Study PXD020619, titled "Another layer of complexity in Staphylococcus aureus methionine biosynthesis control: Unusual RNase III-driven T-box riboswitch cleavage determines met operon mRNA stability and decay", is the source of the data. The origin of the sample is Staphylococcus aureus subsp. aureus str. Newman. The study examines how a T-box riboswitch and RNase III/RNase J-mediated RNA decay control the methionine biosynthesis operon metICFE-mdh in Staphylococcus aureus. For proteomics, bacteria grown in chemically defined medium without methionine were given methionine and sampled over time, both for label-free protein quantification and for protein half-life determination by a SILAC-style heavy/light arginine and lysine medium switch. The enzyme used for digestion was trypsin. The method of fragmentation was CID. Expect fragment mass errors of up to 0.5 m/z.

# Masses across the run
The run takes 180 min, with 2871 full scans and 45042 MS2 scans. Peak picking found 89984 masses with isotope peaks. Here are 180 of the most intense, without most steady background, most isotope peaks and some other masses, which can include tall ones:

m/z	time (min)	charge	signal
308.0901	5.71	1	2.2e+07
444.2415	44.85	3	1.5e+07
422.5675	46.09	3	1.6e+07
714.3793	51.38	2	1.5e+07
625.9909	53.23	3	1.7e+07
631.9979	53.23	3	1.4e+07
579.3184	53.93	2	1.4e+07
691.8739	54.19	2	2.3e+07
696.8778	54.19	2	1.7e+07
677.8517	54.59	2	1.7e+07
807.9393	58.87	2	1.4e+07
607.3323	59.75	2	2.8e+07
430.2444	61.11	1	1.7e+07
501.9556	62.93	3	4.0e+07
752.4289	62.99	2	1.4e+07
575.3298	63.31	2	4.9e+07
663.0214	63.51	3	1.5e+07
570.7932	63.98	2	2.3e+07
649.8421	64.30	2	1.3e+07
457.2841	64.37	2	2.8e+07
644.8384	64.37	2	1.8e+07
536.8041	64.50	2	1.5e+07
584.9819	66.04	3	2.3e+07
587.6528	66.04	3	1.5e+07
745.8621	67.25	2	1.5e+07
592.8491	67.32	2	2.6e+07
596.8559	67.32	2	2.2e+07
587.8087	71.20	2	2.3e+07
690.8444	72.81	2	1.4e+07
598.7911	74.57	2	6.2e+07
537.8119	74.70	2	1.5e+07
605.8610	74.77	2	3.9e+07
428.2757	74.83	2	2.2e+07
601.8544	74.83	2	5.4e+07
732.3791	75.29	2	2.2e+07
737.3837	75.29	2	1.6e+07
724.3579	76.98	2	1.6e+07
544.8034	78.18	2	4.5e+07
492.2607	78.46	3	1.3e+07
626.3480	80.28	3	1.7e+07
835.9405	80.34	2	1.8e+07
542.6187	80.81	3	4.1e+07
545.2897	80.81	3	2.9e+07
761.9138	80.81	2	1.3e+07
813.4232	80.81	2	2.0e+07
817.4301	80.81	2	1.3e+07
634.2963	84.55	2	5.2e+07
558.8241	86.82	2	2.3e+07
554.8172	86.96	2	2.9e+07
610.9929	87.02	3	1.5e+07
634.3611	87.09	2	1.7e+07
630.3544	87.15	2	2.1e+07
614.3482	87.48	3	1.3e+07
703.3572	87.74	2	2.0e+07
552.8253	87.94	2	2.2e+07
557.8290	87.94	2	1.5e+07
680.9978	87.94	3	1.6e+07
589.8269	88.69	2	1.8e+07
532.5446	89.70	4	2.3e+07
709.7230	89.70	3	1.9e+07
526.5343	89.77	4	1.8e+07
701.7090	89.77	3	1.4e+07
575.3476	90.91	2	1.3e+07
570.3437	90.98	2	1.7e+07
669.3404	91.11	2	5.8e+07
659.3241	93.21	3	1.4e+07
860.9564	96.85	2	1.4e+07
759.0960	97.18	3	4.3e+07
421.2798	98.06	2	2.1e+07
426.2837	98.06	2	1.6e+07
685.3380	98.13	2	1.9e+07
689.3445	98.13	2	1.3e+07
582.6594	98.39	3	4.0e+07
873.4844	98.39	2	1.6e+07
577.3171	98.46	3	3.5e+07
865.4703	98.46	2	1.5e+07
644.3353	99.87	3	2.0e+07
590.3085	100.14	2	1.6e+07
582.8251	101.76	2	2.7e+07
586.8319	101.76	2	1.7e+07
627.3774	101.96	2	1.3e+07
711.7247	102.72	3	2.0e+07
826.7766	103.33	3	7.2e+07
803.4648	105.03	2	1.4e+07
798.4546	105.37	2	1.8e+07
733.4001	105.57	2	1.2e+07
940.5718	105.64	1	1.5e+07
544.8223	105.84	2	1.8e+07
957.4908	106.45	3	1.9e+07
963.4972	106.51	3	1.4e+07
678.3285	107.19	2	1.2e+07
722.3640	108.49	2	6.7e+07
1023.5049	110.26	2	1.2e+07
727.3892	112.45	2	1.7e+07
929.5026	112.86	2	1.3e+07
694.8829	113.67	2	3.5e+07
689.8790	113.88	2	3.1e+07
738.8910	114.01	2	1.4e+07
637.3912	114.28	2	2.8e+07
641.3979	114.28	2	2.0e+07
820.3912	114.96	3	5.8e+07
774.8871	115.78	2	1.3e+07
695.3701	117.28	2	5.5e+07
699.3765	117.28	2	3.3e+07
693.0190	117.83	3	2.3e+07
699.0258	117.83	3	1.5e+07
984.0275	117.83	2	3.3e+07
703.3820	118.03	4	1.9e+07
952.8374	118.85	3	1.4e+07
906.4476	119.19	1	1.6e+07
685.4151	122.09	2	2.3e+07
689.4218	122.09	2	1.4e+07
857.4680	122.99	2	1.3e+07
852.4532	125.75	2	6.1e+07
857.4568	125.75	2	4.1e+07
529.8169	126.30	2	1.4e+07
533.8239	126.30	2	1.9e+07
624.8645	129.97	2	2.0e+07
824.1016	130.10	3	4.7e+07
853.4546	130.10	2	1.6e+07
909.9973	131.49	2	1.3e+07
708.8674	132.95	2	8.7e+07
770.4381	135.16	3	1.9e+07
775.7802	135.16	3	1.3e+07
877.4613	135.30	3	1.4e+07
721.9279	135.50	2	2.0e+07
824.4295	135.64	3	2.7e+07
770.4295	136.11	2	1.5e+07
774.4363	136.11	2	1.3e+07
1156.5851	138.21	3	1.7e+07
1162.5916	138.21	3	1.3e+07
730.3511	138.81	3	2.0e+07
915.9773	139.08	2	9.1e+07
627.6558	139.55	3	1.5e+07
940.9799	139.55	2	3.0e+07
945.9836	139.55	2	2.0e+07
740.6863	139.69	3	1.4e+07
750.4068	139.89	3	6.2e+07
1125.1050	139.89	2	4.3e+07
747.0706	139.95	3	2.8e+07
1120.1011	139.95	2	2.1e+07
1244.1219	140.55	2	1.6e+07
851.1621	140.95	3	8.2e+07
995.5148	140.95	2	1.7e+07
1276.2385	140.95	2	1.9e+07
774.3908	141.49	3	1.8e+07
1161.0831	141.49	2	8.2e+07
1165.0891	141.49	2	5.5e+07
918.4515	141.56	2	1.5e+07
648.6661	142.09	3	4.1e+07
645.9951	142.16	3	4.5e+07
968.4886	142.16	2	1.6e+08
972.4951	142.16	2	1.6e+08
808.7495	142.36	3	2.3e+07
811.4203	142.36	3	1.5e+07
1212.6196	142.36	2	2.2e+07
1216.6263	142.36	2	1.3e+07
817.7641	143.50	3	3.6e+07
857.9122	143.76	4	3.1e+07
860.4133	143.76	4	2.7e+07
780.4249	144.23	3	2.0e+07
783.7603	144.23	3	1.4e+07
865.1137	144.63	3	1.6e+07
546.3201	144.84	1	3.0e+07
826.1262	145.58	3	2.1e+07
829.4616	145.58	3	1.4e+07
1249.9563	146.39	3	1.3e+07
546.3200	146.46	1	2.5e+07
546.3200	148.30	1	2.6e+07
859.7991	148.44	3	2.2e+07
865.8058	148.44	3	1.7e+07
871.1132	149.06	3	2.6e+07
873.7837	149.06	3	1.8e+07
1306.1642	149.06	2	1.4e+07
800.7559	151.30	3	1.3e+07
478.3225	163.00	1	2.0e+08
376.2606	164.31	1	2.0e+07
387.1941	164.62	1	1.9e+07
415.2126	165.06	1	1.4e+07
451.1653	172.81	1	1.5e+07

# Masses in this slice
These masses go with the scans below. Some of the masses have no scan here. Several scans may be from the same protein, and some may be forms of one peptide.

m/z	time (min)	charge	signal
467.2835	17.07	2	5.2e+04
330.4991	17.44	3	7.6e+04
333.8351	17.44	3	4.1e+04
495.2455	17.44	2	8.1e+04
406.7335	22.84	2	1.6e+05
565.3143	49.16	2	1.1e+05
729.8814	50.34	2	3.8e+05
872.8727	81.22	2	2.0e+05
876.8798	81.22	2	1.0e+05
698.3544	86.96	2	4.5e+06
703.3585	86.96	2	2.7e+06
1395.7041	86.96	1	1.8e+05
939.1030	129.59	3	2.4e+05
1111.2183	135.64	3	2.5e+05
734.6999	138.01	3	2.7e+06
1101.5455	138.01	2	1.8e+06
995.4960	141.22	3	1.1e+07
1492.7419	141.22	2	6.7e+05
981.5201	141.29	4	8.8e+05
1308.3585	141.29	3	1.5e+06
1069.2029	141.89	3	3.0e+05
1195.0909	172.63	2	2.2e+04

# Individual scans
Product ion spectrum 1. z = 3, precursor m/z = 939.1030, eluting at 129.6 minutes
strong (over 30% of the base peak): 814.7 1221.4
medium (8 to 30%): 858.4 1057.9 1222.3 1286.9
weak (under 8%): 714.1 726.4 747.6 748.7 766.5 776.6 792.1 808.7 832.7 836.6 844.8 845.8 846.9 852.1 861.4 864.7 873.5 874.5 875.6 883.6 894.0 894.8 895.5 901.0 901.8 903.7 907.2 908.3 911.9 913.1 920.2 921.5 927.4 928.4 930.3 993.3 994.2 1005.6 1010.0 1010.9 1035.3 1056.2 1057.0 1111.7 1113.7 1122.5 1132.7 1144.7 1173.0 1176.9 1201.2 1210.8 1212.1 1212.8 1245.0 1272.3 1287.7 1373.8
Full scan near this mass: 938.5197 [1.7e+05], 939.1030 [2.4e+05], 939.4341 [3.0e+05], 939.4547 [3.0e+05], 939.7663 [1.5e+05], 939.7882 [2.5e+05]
Candidate sequences:
#1 DQMPTEEEQFEAYKEVLEAMGGKR (high, 90%)
From: Phosphoenolpyruvate-protein phosphotransferase (ptsI, P51183)
Identified fragments:
y21+++	814.7
y22+++	858.4
y8	861.4
y15++	864.7
y18++	1057.9
y21++	1221.4
y22++	1286.9

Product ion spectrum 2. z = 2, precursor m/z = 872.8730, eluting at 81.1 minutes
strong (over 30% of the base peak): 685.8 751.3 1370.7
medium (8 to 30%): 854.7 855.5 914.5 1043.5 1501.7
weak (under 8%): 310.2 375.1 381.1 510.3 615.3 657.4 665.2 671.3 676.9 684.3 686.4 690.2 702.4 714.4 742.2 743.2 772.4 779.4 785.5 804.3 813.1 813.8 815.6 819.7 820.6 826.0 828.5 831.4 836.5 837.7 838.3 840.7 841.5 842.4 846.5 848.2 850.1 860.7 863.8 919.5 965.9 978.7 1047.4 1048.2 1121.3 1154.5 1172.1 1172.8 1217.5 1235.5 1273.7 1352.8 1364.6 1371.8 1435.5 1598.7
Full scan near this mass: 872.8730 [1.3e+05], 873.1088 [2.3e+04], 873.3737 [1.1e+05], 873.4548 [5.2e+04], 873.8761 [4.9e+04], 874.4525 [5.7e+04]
Candidate sequences:
#1 DQMPTEEEQFEAYK (very high, 99%)
From: Phosphoenolpyruvate-protein phosphotransferase (ptsI, P51183)
Identified fragments:
y2	310.2
b3	375.1
y4	510.3
y5	657.4
b6-H2O	684.3
y11++	685.8
b6	702.4
y12++	751.3
y6	785.5
y13++	815.6
b7	831.4
y7	914.5
y8	1043.5
b10-H2O	1217.5
b10	1235.5
y10	1273.7
b11	1364.6
y11	1370.7
y11 M+1	1371.8
b12	1435.5
y12	1501.7
b13	1598.7

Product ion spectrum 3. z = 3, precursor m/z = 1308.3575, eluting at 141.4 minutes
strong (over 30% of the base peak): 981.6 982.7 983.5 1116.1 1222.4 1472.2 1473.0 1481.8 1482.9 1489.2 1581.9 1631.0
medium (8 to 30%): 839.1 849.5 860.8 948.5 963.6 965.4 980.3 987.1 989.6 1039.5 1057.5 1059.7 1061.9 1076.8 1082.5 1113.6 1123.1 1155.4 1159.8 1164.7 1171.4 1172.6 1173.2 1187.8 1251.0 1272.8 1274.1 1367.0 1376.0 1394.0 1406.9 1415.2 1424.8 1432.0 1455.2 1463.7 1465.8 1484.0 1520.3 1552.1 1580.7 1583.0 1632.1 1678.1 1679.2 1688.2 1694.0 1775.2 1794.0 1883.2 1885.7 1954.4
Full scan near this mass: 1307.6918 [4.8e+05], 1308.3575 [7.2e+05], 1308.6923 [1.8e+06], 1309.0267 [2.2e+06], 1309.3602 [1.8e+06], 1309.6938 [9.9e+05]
Candidate sequences:
#1 VLSHILGVELPNPSMIDESVVIVGNDLTPSDTAQLNK(+8) (high, 90%)
From: Phosphoenolpyruvate-protein phosphotransferase (ptsI, P51183)
Identified fragments:
b9	948.5
y9-H2O	963.6
y9	981.6
y9 M+1	982.7
b10	1061.9
y10	1082.5
b21++	1116.1
b22++	1172.6
b12	1272.8
y13	1424.8
y27++	1432.0
b28++	1472.2
y14	1481.8
y14 M+1	1482.9
b29++	1520.3
y15	1580.7
y31++	1631.0
y16	1694.0

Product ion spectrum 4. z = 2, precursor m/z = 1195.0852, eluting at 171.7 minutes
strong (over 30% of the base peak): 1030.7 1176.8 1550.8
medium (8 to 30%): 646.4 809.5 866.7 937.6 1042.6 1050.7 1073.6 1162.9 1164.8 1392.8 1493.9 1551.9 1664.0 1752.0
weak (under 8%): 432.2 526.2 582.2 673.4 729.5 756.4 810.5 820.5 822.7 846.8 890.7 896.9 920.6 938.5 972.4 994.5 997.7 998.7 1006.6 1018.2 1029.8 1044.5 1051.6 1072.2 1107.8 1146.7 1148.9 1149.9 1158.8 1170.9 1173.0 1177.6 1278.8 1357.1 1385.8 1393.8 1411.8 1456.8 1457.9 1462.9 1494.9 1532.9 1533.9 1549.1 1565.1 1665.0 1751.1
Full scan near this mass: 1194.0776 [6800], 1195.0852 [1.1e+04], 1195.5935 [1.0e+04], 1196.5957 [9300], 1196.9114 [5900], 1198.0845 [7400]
Candidate sequences:
#1 EVDFFSIGTNDLIQYTLAADR via the M+1 peak (low, 45%)
#2 EVDFFSIGTN(deam)DLIQYTLAADR (very low, 35%)
From: Phosphoenolpyruvate-protein phosphotransferase (ptsI, P51183), if the peptide is right
Identified fragments (top candidate):
y4	432.2
y6	646.4
y7	809.5
b7-H2O	820.5
y8-NH3	920.6
y8	937.6
y8 M+1	938.5
y9	1050.7
y9 M+1	1051.6
y10-NH3	1146.7
y11	1278.8
y12	1392.8
y12 M+1	1393.8
y13	1493.9
y13 M+1	1494.9
y14-H2O	1532.9
y14-NH3	1533.9
y14	1550.8
y14 M+1	1551.9
y15	1664.0
y15 M+1	1665.0
y16	1751.1

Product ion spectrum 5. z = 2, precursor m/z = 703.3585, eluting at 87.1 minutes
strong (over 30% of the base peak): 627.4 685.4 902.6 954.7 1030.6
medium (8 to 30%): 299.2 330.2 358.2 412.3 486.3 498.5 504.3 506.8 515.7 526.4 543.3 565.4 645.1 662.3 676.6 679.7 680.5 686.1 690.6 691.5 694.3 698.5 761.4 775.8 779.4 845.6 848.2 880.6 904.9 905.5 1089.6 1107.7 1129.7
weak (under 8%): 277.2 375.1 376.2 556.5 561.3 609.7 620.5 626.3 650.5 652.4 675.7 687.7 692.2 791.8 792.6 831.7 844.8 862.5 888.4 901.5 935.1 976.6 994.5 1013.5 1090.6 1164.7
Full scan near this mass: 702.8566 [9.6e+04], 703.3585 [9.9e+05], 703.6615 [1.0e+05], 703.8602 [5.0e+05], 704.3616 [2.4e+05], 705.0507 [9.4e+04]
Candidate sequences:
#1 EFVQGFATNIGGR(+10) (very high, 99%)
From: Phosphoenolpyruvate-protein phosphotransferase (ptsI, P51183)
Identified fragments:
b2	277.2
y3	299.2
b3-H2O	358.2
y4	412.3
b4-H2O	486.3
b4	504.3
y5	526.4
b5-H2O	543.3
b5	561.3
y11++	565.4
y6	627.4
y7-H2O	680.5
precursor-H2O++	694.3
y7	698.5
b7-H2O	761.4
b7	779.4
y8	845.6
b8-H2O	862.5
b8	880.6
y9	902.6
b9-H2O	976.6
b9	994.5
y10-NH3	1013.5
y10	1030.6
b10-H2O	1089.6
b10	1107.7
y11	1129.7
b11	1164.7

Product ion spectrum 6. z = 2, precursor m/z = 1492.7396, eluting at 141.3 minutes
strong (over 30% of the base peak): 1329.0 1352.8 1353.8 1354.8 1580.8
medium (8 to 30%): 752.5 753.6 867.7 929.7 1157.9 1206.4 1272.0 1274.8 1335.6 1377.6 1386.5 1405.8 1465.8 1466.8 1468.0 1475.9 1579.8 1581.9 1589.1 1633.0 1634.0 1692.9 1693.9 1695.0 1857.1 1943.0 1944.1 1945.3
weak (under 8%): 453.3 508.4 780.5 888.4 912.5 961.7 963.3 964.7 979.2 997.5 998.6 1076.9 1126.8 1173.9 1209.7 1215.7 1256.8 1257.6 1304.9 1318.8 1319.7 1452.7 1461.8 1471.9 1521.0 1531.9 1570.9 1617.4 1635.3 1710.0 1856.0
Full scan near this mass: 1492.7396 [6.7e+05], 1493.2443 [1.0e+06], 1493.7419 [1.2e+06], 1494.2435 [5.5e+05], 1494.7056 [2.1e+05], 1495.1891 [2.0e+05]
Candidate sequences:
#1 TLDIGGDKELSYLNLPEEMNPFLGYR (high, 90%)
From: Phosphoenolpyruvate-protein phosphotransferase (ptsI, P51183)
Identified fragments:
y4	508.4
y6	752.5
b9-NH3	912.5
b9	929.7
y16-H2O++	963.3
y8	997.5
y8 M+1	998.6
y9	1126.8
y22++	1272.0
b12-H2O	1274.8
y11-NH3	1335.6
y11	1352.8
y11 M+1	1353.8
b13	1405.8
y12	1465.8
y12 M+1	1466.8
y13	1579.8
b15	1633.0
b15 M+1	1634.0
y14	1692.9
y14 M+1	1693.9
y15	1856.0
y16	1943.0
y16 M+1	1944.1

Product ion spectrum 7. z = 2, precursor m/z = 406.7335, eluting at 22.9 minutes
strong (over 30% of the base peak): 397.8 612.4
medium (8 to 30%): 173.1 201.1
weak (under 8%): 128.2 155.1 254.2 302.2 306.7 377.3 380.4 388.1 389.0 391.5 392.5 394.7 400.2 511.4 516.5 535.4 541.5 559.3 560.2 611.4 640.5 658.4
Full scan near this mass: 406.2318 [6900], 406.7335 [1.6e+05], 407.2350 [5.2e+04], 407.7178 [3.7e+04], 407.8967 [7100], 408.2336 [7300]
Candidate sequences:
#1 SITQEVK(+8) (very high, 98%)
From: Phosphoenolpyruvate-protein phosphotransferase (ptsI, P51183)
Identified fragments:
y1	155.1
a2	173.1
b2	201.1
y2	254.2
precursor-H2O++	397.8
y4	511.4
b5	559.3
b5 M+1	560.2
y5	612.4
b6	658.4

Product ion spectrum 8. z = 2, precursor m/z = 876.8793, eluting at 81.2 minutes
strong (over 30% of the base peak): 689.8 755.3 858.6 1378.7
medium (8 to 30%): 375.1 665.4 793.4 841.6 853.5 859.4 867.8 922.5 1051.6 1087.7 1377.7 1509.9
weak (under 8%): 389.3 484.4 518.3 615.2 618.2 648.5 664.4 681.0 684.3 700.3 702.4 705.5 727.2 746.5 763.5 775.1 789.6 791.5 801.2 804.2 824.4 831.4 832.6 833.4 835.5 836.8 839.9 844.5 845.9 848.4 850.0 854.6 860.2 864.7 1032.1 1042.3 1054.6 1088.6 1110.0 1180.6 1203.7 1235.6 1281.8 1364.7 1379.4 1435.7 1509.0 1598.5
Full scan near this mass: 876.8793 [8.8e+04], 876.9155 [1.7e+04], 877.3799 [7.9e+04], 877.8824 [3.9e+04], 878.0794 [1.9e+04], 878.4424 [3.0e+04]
Compared with scan 2, this peptide measures about 8.01 Da heavier. The peaks in common include that scan's b3, b6, b7, b10, b11, b12 and b13. Shifted by that mass: that scan's y4 to 518.3, y5 to 665.4, y6 to 793.4, y7 to 922.5, y8 to 1051.6.
Candidate sequences:
#1 DQMPTEEEQFEAYK(+8) (very high, 99%)
From: Phosphoenolpyruvate-protein phosphotransferase (ptsI, P51183)
Identified fragments:
b3	375.1
y3	389.3
y4	518.3
y5-NH3	648.5
y5	665.4
b6-H2O	684.3
y11++	689.8
b6	702.4
y12++	755.3
y6	793.4
b7	831.4
b7 M+1	832.6
precursor-H2O++	867.8
y7	922.5
y8	1051.6
y9	1180.6
b10	1235.6
y10	1281.8
b11	1364.7
y11	1378.7
b12	1435.7
y12	1509.9
b13	1598.5

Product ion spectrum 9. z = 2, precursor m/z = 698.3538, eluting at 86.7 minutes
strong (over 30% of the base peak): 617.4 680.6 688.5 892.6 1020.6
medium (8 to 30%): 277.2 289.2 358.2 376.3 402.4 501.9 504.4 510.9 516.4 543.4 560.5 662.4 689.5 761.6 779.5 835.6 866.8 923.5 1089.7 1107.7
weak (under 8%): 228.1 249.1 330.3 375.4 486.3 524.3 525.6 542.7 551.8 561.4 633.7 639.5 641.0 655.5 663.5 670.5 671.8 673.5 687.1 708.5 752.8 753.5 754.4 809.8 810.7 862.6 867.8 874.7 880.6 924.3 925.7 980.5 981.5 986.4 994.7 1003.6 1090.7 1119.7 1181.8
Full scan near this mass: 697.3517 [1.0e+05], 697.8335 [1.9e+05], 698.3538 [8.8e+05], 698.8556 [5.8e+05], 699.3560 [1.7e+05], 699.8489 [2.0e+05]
Relative to scan 5, this peptide measures about 10.01 Da lighter. Shared peaks include that scan's b2, b4, b5, b7, b8, b9 and b10. Moved by the same mass: that scan's y3 to 289.2, y4 to 402.4, y5 to 516.4, y6 to 617.4, y7 to 688.5.
Candidate sequences:
#1 EFVQGFATNIGGR (very high, 99%)
From: Phosphoenolpyruvate-protein phosphotransferase (ptsI, P51183)
Identified fragments:
a2	249.1
b2	277.2
y3	289.2
b3-H2O	358.2
b3	376.3
y4	402.4
b4-H2O	486.3
y10-H2O++	501.9
b4	504.4
y10++	510.9
y5	516.4
b5-H2O	543.4
y11++	560.5
b5	561.4
y6	617.4
y7-H2O	670.5
y7	688.5
b6	708.5
b7-H2O	761.6
b7	779.5
y8	835.6
b8-H2O	862.6
b8	880.6
y9	892.6
b9	994.7
y10-NH3	1003.6
y10	1020.6
b10-H2O	1089.7
b10	1107.7
y11	1119.7

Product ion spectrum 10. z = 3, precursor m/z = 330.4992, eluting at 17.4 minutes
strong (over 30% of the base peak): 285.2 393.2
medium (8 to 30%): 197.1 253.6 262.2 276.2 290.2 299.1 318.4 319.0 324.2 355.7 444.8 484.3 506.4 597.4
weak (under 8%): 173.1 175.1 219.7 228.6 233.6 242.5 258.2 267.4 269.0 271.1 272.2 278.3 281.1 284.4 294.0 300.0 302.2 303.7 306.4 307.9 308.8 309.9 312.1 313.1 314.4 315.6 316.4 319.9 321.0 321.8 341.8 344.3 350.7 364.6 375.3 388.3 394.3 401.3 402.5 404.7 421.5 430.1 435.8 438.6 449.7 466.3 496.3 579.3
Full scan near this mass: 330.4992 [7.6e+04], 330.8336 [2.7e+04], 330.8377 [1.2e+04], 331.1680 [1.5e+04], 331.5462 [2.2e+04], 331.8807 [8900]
Candidate sequences:
#1 TSHSAIMSR (very high, 99%)
From: Phosphoenolpyruvate-protein phosphotransferase (ptsI, P51183)
Identified fragments:
y3++	197.1
y4++	253.6
y2	262.2
b6++	299.1
b7-H2O++	355.7
y3-H2O	375.3
y3	393.2
y3 M+1	394.3
y7++	401.3
y8++	444.8
b5	484.3
y4	506.4
b6	597.4

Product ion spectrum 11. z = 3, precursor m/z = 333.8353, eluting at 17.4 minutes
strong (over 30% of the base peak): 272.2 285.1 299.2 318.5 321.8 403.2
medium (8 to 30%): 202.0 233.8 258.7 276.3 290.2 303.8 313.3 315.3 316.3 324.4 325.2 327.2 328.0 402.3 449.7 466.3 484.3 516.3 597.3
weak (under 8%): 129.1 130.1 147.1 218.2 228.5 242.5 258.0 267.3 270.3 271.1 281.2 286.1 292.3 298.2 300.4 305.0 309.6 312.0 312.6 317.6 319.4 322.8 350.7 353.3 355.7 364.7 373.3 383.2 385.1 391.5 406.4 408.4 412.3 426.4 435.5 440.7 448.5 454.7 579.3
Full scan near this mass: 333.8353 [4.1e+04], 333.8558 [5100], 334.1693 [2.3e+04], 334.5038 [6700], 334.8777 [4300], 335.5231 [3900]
Compared with scan 10, the neutral mass is about 10.01 Da heavier. Shared peaks include that scan's b5, b6 and b6++. Shifted by that mass, divided by the ion's charge: scan 10's y2 to 272.2, y3 to 403.2, y4 to 516.3, y4++ to 258.7, y8++ to 449.7.
Candidate sequences:
#1 TSHSAIMSR(+10) (very high, 99%)
From: Phosphoenolpyruvate-protein phosphotransferase (ptsI, P51183)
Identified fragments:
b5-H2O++	233.8
y4++	258.7
y2	272.2
b6-H2O++	290.2
a3	298.2
b6++	299.2
y3	403.2
y8++	449.7
b5-H2O	466.3
b5	484.3
y4	516.3
b6	597.3

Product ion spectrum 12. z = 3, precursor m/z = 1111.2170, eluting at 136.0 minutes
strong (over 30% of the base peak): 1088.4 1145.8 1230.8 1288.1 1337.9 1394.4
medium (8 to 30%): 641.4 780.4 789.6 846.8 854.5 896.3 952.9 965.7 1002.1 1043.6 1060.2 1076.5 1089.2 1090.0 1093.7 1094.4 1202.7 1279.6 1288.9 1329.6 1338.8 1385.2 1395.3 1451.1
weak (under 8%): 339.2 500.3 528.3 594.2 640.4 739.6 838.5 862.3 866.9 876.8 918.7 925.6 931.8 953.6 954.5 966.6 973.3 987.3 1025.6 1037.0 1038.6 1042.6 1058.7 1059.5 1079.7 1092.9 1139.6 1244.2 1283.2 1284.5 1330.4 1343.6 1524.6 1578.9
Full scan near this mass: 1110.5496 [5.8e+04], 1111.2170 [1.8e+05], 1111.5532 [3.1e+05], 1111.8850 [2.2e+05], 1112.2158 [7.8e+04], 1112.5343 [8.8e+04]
Candidate sequences:
#1 QGDMIIVDGLN(deam)GDVIVNPTEDELIAYQDKR (high, 90%)
#2 QGDMIIVDGLNGDVIVN(deam)PTEDELIAYQDKR (very low, 5%)
The site of the modification is ambiguous.
From: Phosphoenolpyruvate-protein phosphotransferase (ptsI, P51183)
Identified fragments (top candidate):
b6-H2O	640.4
b6-NH3	641.4
y6	780.4
y13++	789.6
y14++	846.8
b8-H2O	854.5
y15++	896.3
y16++	952.9
y17++	1002.1
b10-NH3	1025.6
b10	1042.6
y18++	1059.5
y19++	1088.4
b11-H2O	1139.6
y20++	1145.8
y22++	1230.8
y23++	1288.1
b13	1329.6
y24++	1337.9
y25++	1394.4
y26++	1451.1

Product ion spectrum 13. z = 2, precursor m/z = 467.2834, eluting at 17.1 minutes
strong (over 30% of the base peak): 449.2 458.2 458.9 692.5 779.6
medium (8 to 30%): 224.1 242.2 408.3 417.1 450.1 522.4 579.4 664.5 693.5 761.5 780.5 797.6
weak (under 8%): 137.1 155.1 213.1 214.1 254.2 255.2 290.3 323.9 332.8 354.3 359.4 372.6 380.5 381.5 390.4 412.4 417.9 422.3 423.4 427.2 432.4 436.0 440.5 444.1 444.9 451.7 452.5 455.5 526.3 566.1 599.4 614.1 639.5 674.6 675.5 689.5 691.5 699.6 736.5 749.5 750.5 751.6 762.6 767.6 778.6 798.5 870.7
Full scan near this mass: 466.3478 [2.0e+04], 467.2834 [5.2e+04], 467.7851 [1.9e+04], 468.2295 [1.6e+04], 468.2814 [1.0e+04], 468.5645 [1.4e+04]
Candidate sequences:
#1 R(+10)QINGLSK(+8) (very high, 99%)
From: Phosphoenolpyruvate-protein phosphotransferase (ptsI, P51183)
Identified fragments:
y2	242.2
b3	408.3
y4	412.4
precursor-H2O++	458.2
b4	522.4
y5	526.3
b5	579.4
y6	639.5
a6	664.5
b6	692.5
b6 M+1	693.5
y7-H2O	749.5
y7-NH3	750.5
b7-H2O	761.5
y7	767.6
b7	779.6
b7 M+1	780.5

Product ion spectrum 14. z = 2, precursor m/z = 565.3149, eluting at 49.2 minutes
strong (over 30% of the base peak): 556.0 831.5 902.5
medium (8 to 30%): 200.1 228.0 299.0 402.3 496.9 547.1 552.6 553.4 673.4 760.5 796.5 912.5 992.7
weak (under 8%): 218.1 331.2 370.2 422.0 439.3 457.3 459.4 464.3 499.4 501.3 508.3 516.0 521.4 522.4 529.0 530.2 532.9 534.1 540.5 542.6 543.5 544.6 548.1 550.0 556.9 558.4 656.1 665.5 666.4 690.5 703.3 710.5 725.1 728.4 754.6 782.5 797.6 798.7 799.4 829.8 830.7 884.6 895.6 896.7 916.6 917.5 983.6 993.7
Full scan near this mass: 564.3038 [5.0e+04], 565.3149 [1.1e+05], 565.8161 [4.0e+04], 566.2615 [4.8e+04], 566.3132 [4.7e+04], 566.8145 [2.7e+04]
Candidate sequences:
#1 (cam)-GIAASDGVAIAK (moderate, 80%)
From: Phosphoenolpyruvate-protein phosphotransferase (ptsI, P51183), if the peptide is right
Identified fragments:
a2 or y2-H2O	200.1
y2	218.1
b2	228.0
b3	299.0
y3	331.2
b4	370.2
y4	402.3
b5-H2O	439.3
b5	457.3
y5	501.3
y11++	508.3
precursor-H2O++	556.0
y6	558.4
y7	673.4
b8	728.4
y8	760.5
b9	799.4
y9	831.5
y10	902.5
b10	912.5
b11	983.6

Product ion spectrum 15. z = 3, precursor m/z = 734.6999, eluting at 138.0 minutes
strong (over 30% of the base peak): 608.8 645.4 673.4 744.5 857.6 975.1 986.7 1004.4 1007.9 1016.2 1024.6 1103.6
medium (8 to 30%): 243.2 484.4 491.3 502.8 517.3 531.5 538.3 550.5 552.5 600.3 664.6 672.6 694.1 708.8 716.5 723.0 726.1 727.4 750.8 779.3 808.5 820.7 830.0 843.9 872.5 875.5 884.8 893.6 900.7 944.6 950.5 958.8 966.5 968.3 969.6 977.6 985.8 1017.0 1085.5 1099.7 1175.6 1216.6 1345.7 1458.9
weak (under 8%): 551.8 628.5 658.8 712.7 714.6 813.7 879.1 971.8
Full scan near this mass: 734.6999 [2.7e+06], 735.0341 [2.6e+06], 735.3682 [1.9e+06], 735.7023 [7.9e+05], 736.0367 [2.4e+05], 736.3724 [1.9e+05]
Candidate sequences:
#1 AVDC(cam)ATQEEVIELVNNYVK(+8) (very high, 99%)
From: Phosphoenolpyruvate-protein phosphotransferase (ptsI, P51183)
Identified fragments:
b9++	502.8
b5	517.3
y4	531.5
y9++	550.5
b10++	552.5
b6-H2O or y10++	600.3
b11++	608.8
y5-NH3	628.5
y5	645.4
y11++ or b12-H2O++	664.6
b12++	673.4
y6-NH3	727.4
y6	744.5
b14++	779.3
y14++	843.9
y7	857.6
b8	875.5
y15++	879.1
b16++	893.6
b17++	975.1
y8	986.7
b9	1004.4
b18++	1024.6
b10-H2O	1085.5
y9	1099.7
b10	1103.6
b11	1216.6
b12	1345.7
b13	1458.9

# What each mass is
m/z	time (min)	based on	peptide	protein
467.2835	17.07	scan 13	R(+10)QINGLSK(+8)	ptsI
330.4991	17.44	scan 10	TSHSAIMSR	ptsI
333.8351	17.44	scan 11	TSHSAIMSR(+10)	ptsI
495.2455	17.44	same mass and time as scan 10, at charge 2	TSHSAIMSR	ptsI
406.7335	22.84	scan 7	SITQEVK(+8)	ptsI
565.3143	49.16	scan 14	(cam)-GIAASDGVAIAK (uncertain)	ptsI, if the peptide is right
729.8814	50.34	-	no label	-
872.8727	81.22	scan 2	DQMPTEEEQFEAYK	ptsI
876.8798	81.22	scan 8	DQMPTEEEQFEAYK(+8)	ptsI
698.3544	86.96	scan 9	EFVQGFATNIGGR	ptsI
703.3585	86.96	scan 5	EFVQGFATNIGGR(+10)	ptsI
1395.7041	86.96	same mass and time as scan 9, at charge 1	EFVQGFATNIGGR	ptsI
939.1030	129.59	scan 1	DQMPTEEEQFEAYKEVLEAMGGKR	ptsI
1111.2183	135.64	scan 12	QGDMIIVDGLN(deam)GDVIVNPTEDELIAYQDKR (site uncertain)	ptsI
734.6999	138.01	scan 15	AVDC(cam)ATQEEVIELVNNYVK(+8)	ptsI
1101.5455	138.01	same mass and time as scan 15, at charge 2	AVDC(cam)ATQEEVIELVNNYVK(+8)	ptsI
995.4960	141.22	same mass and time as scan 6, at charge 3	TLDIGGDKELSYLNLPEEMNPFLGYR	ptsI
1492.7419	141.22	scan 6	TLDIGGDKELSYLNLPEEMNPFLGYR	ptsI
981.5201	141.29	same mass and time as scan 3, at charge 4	VLSHILGVELPNPSMIDESVVIVGNDLTPSDTAQLNK(+8)	ptsI
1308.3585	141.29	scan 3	VLSHILGVELPNPSMIDESVVIVGNDLTPSDTAQLNK(+8)	ptsI
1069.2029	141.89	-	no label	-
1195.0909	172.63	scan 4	EVDFFSIGTNDLIQYTLAADR via the M+1 peak (only a guess)	ptsI, if the peptide is right

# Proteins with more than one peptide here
- Scans 1, 2, 3, 5, 6, 7, 8, 9, 10, 11, 12, 13 and 15: 10 peptides of Phosphoenolpyruvate-protein phosphotransferase (ptsI, P51183). These scans cover residues 139-197, 209-245, 307-330, 335-360, 537-544 and 554-572 of its 572 residues. Scans 4 and 14 may belong here too.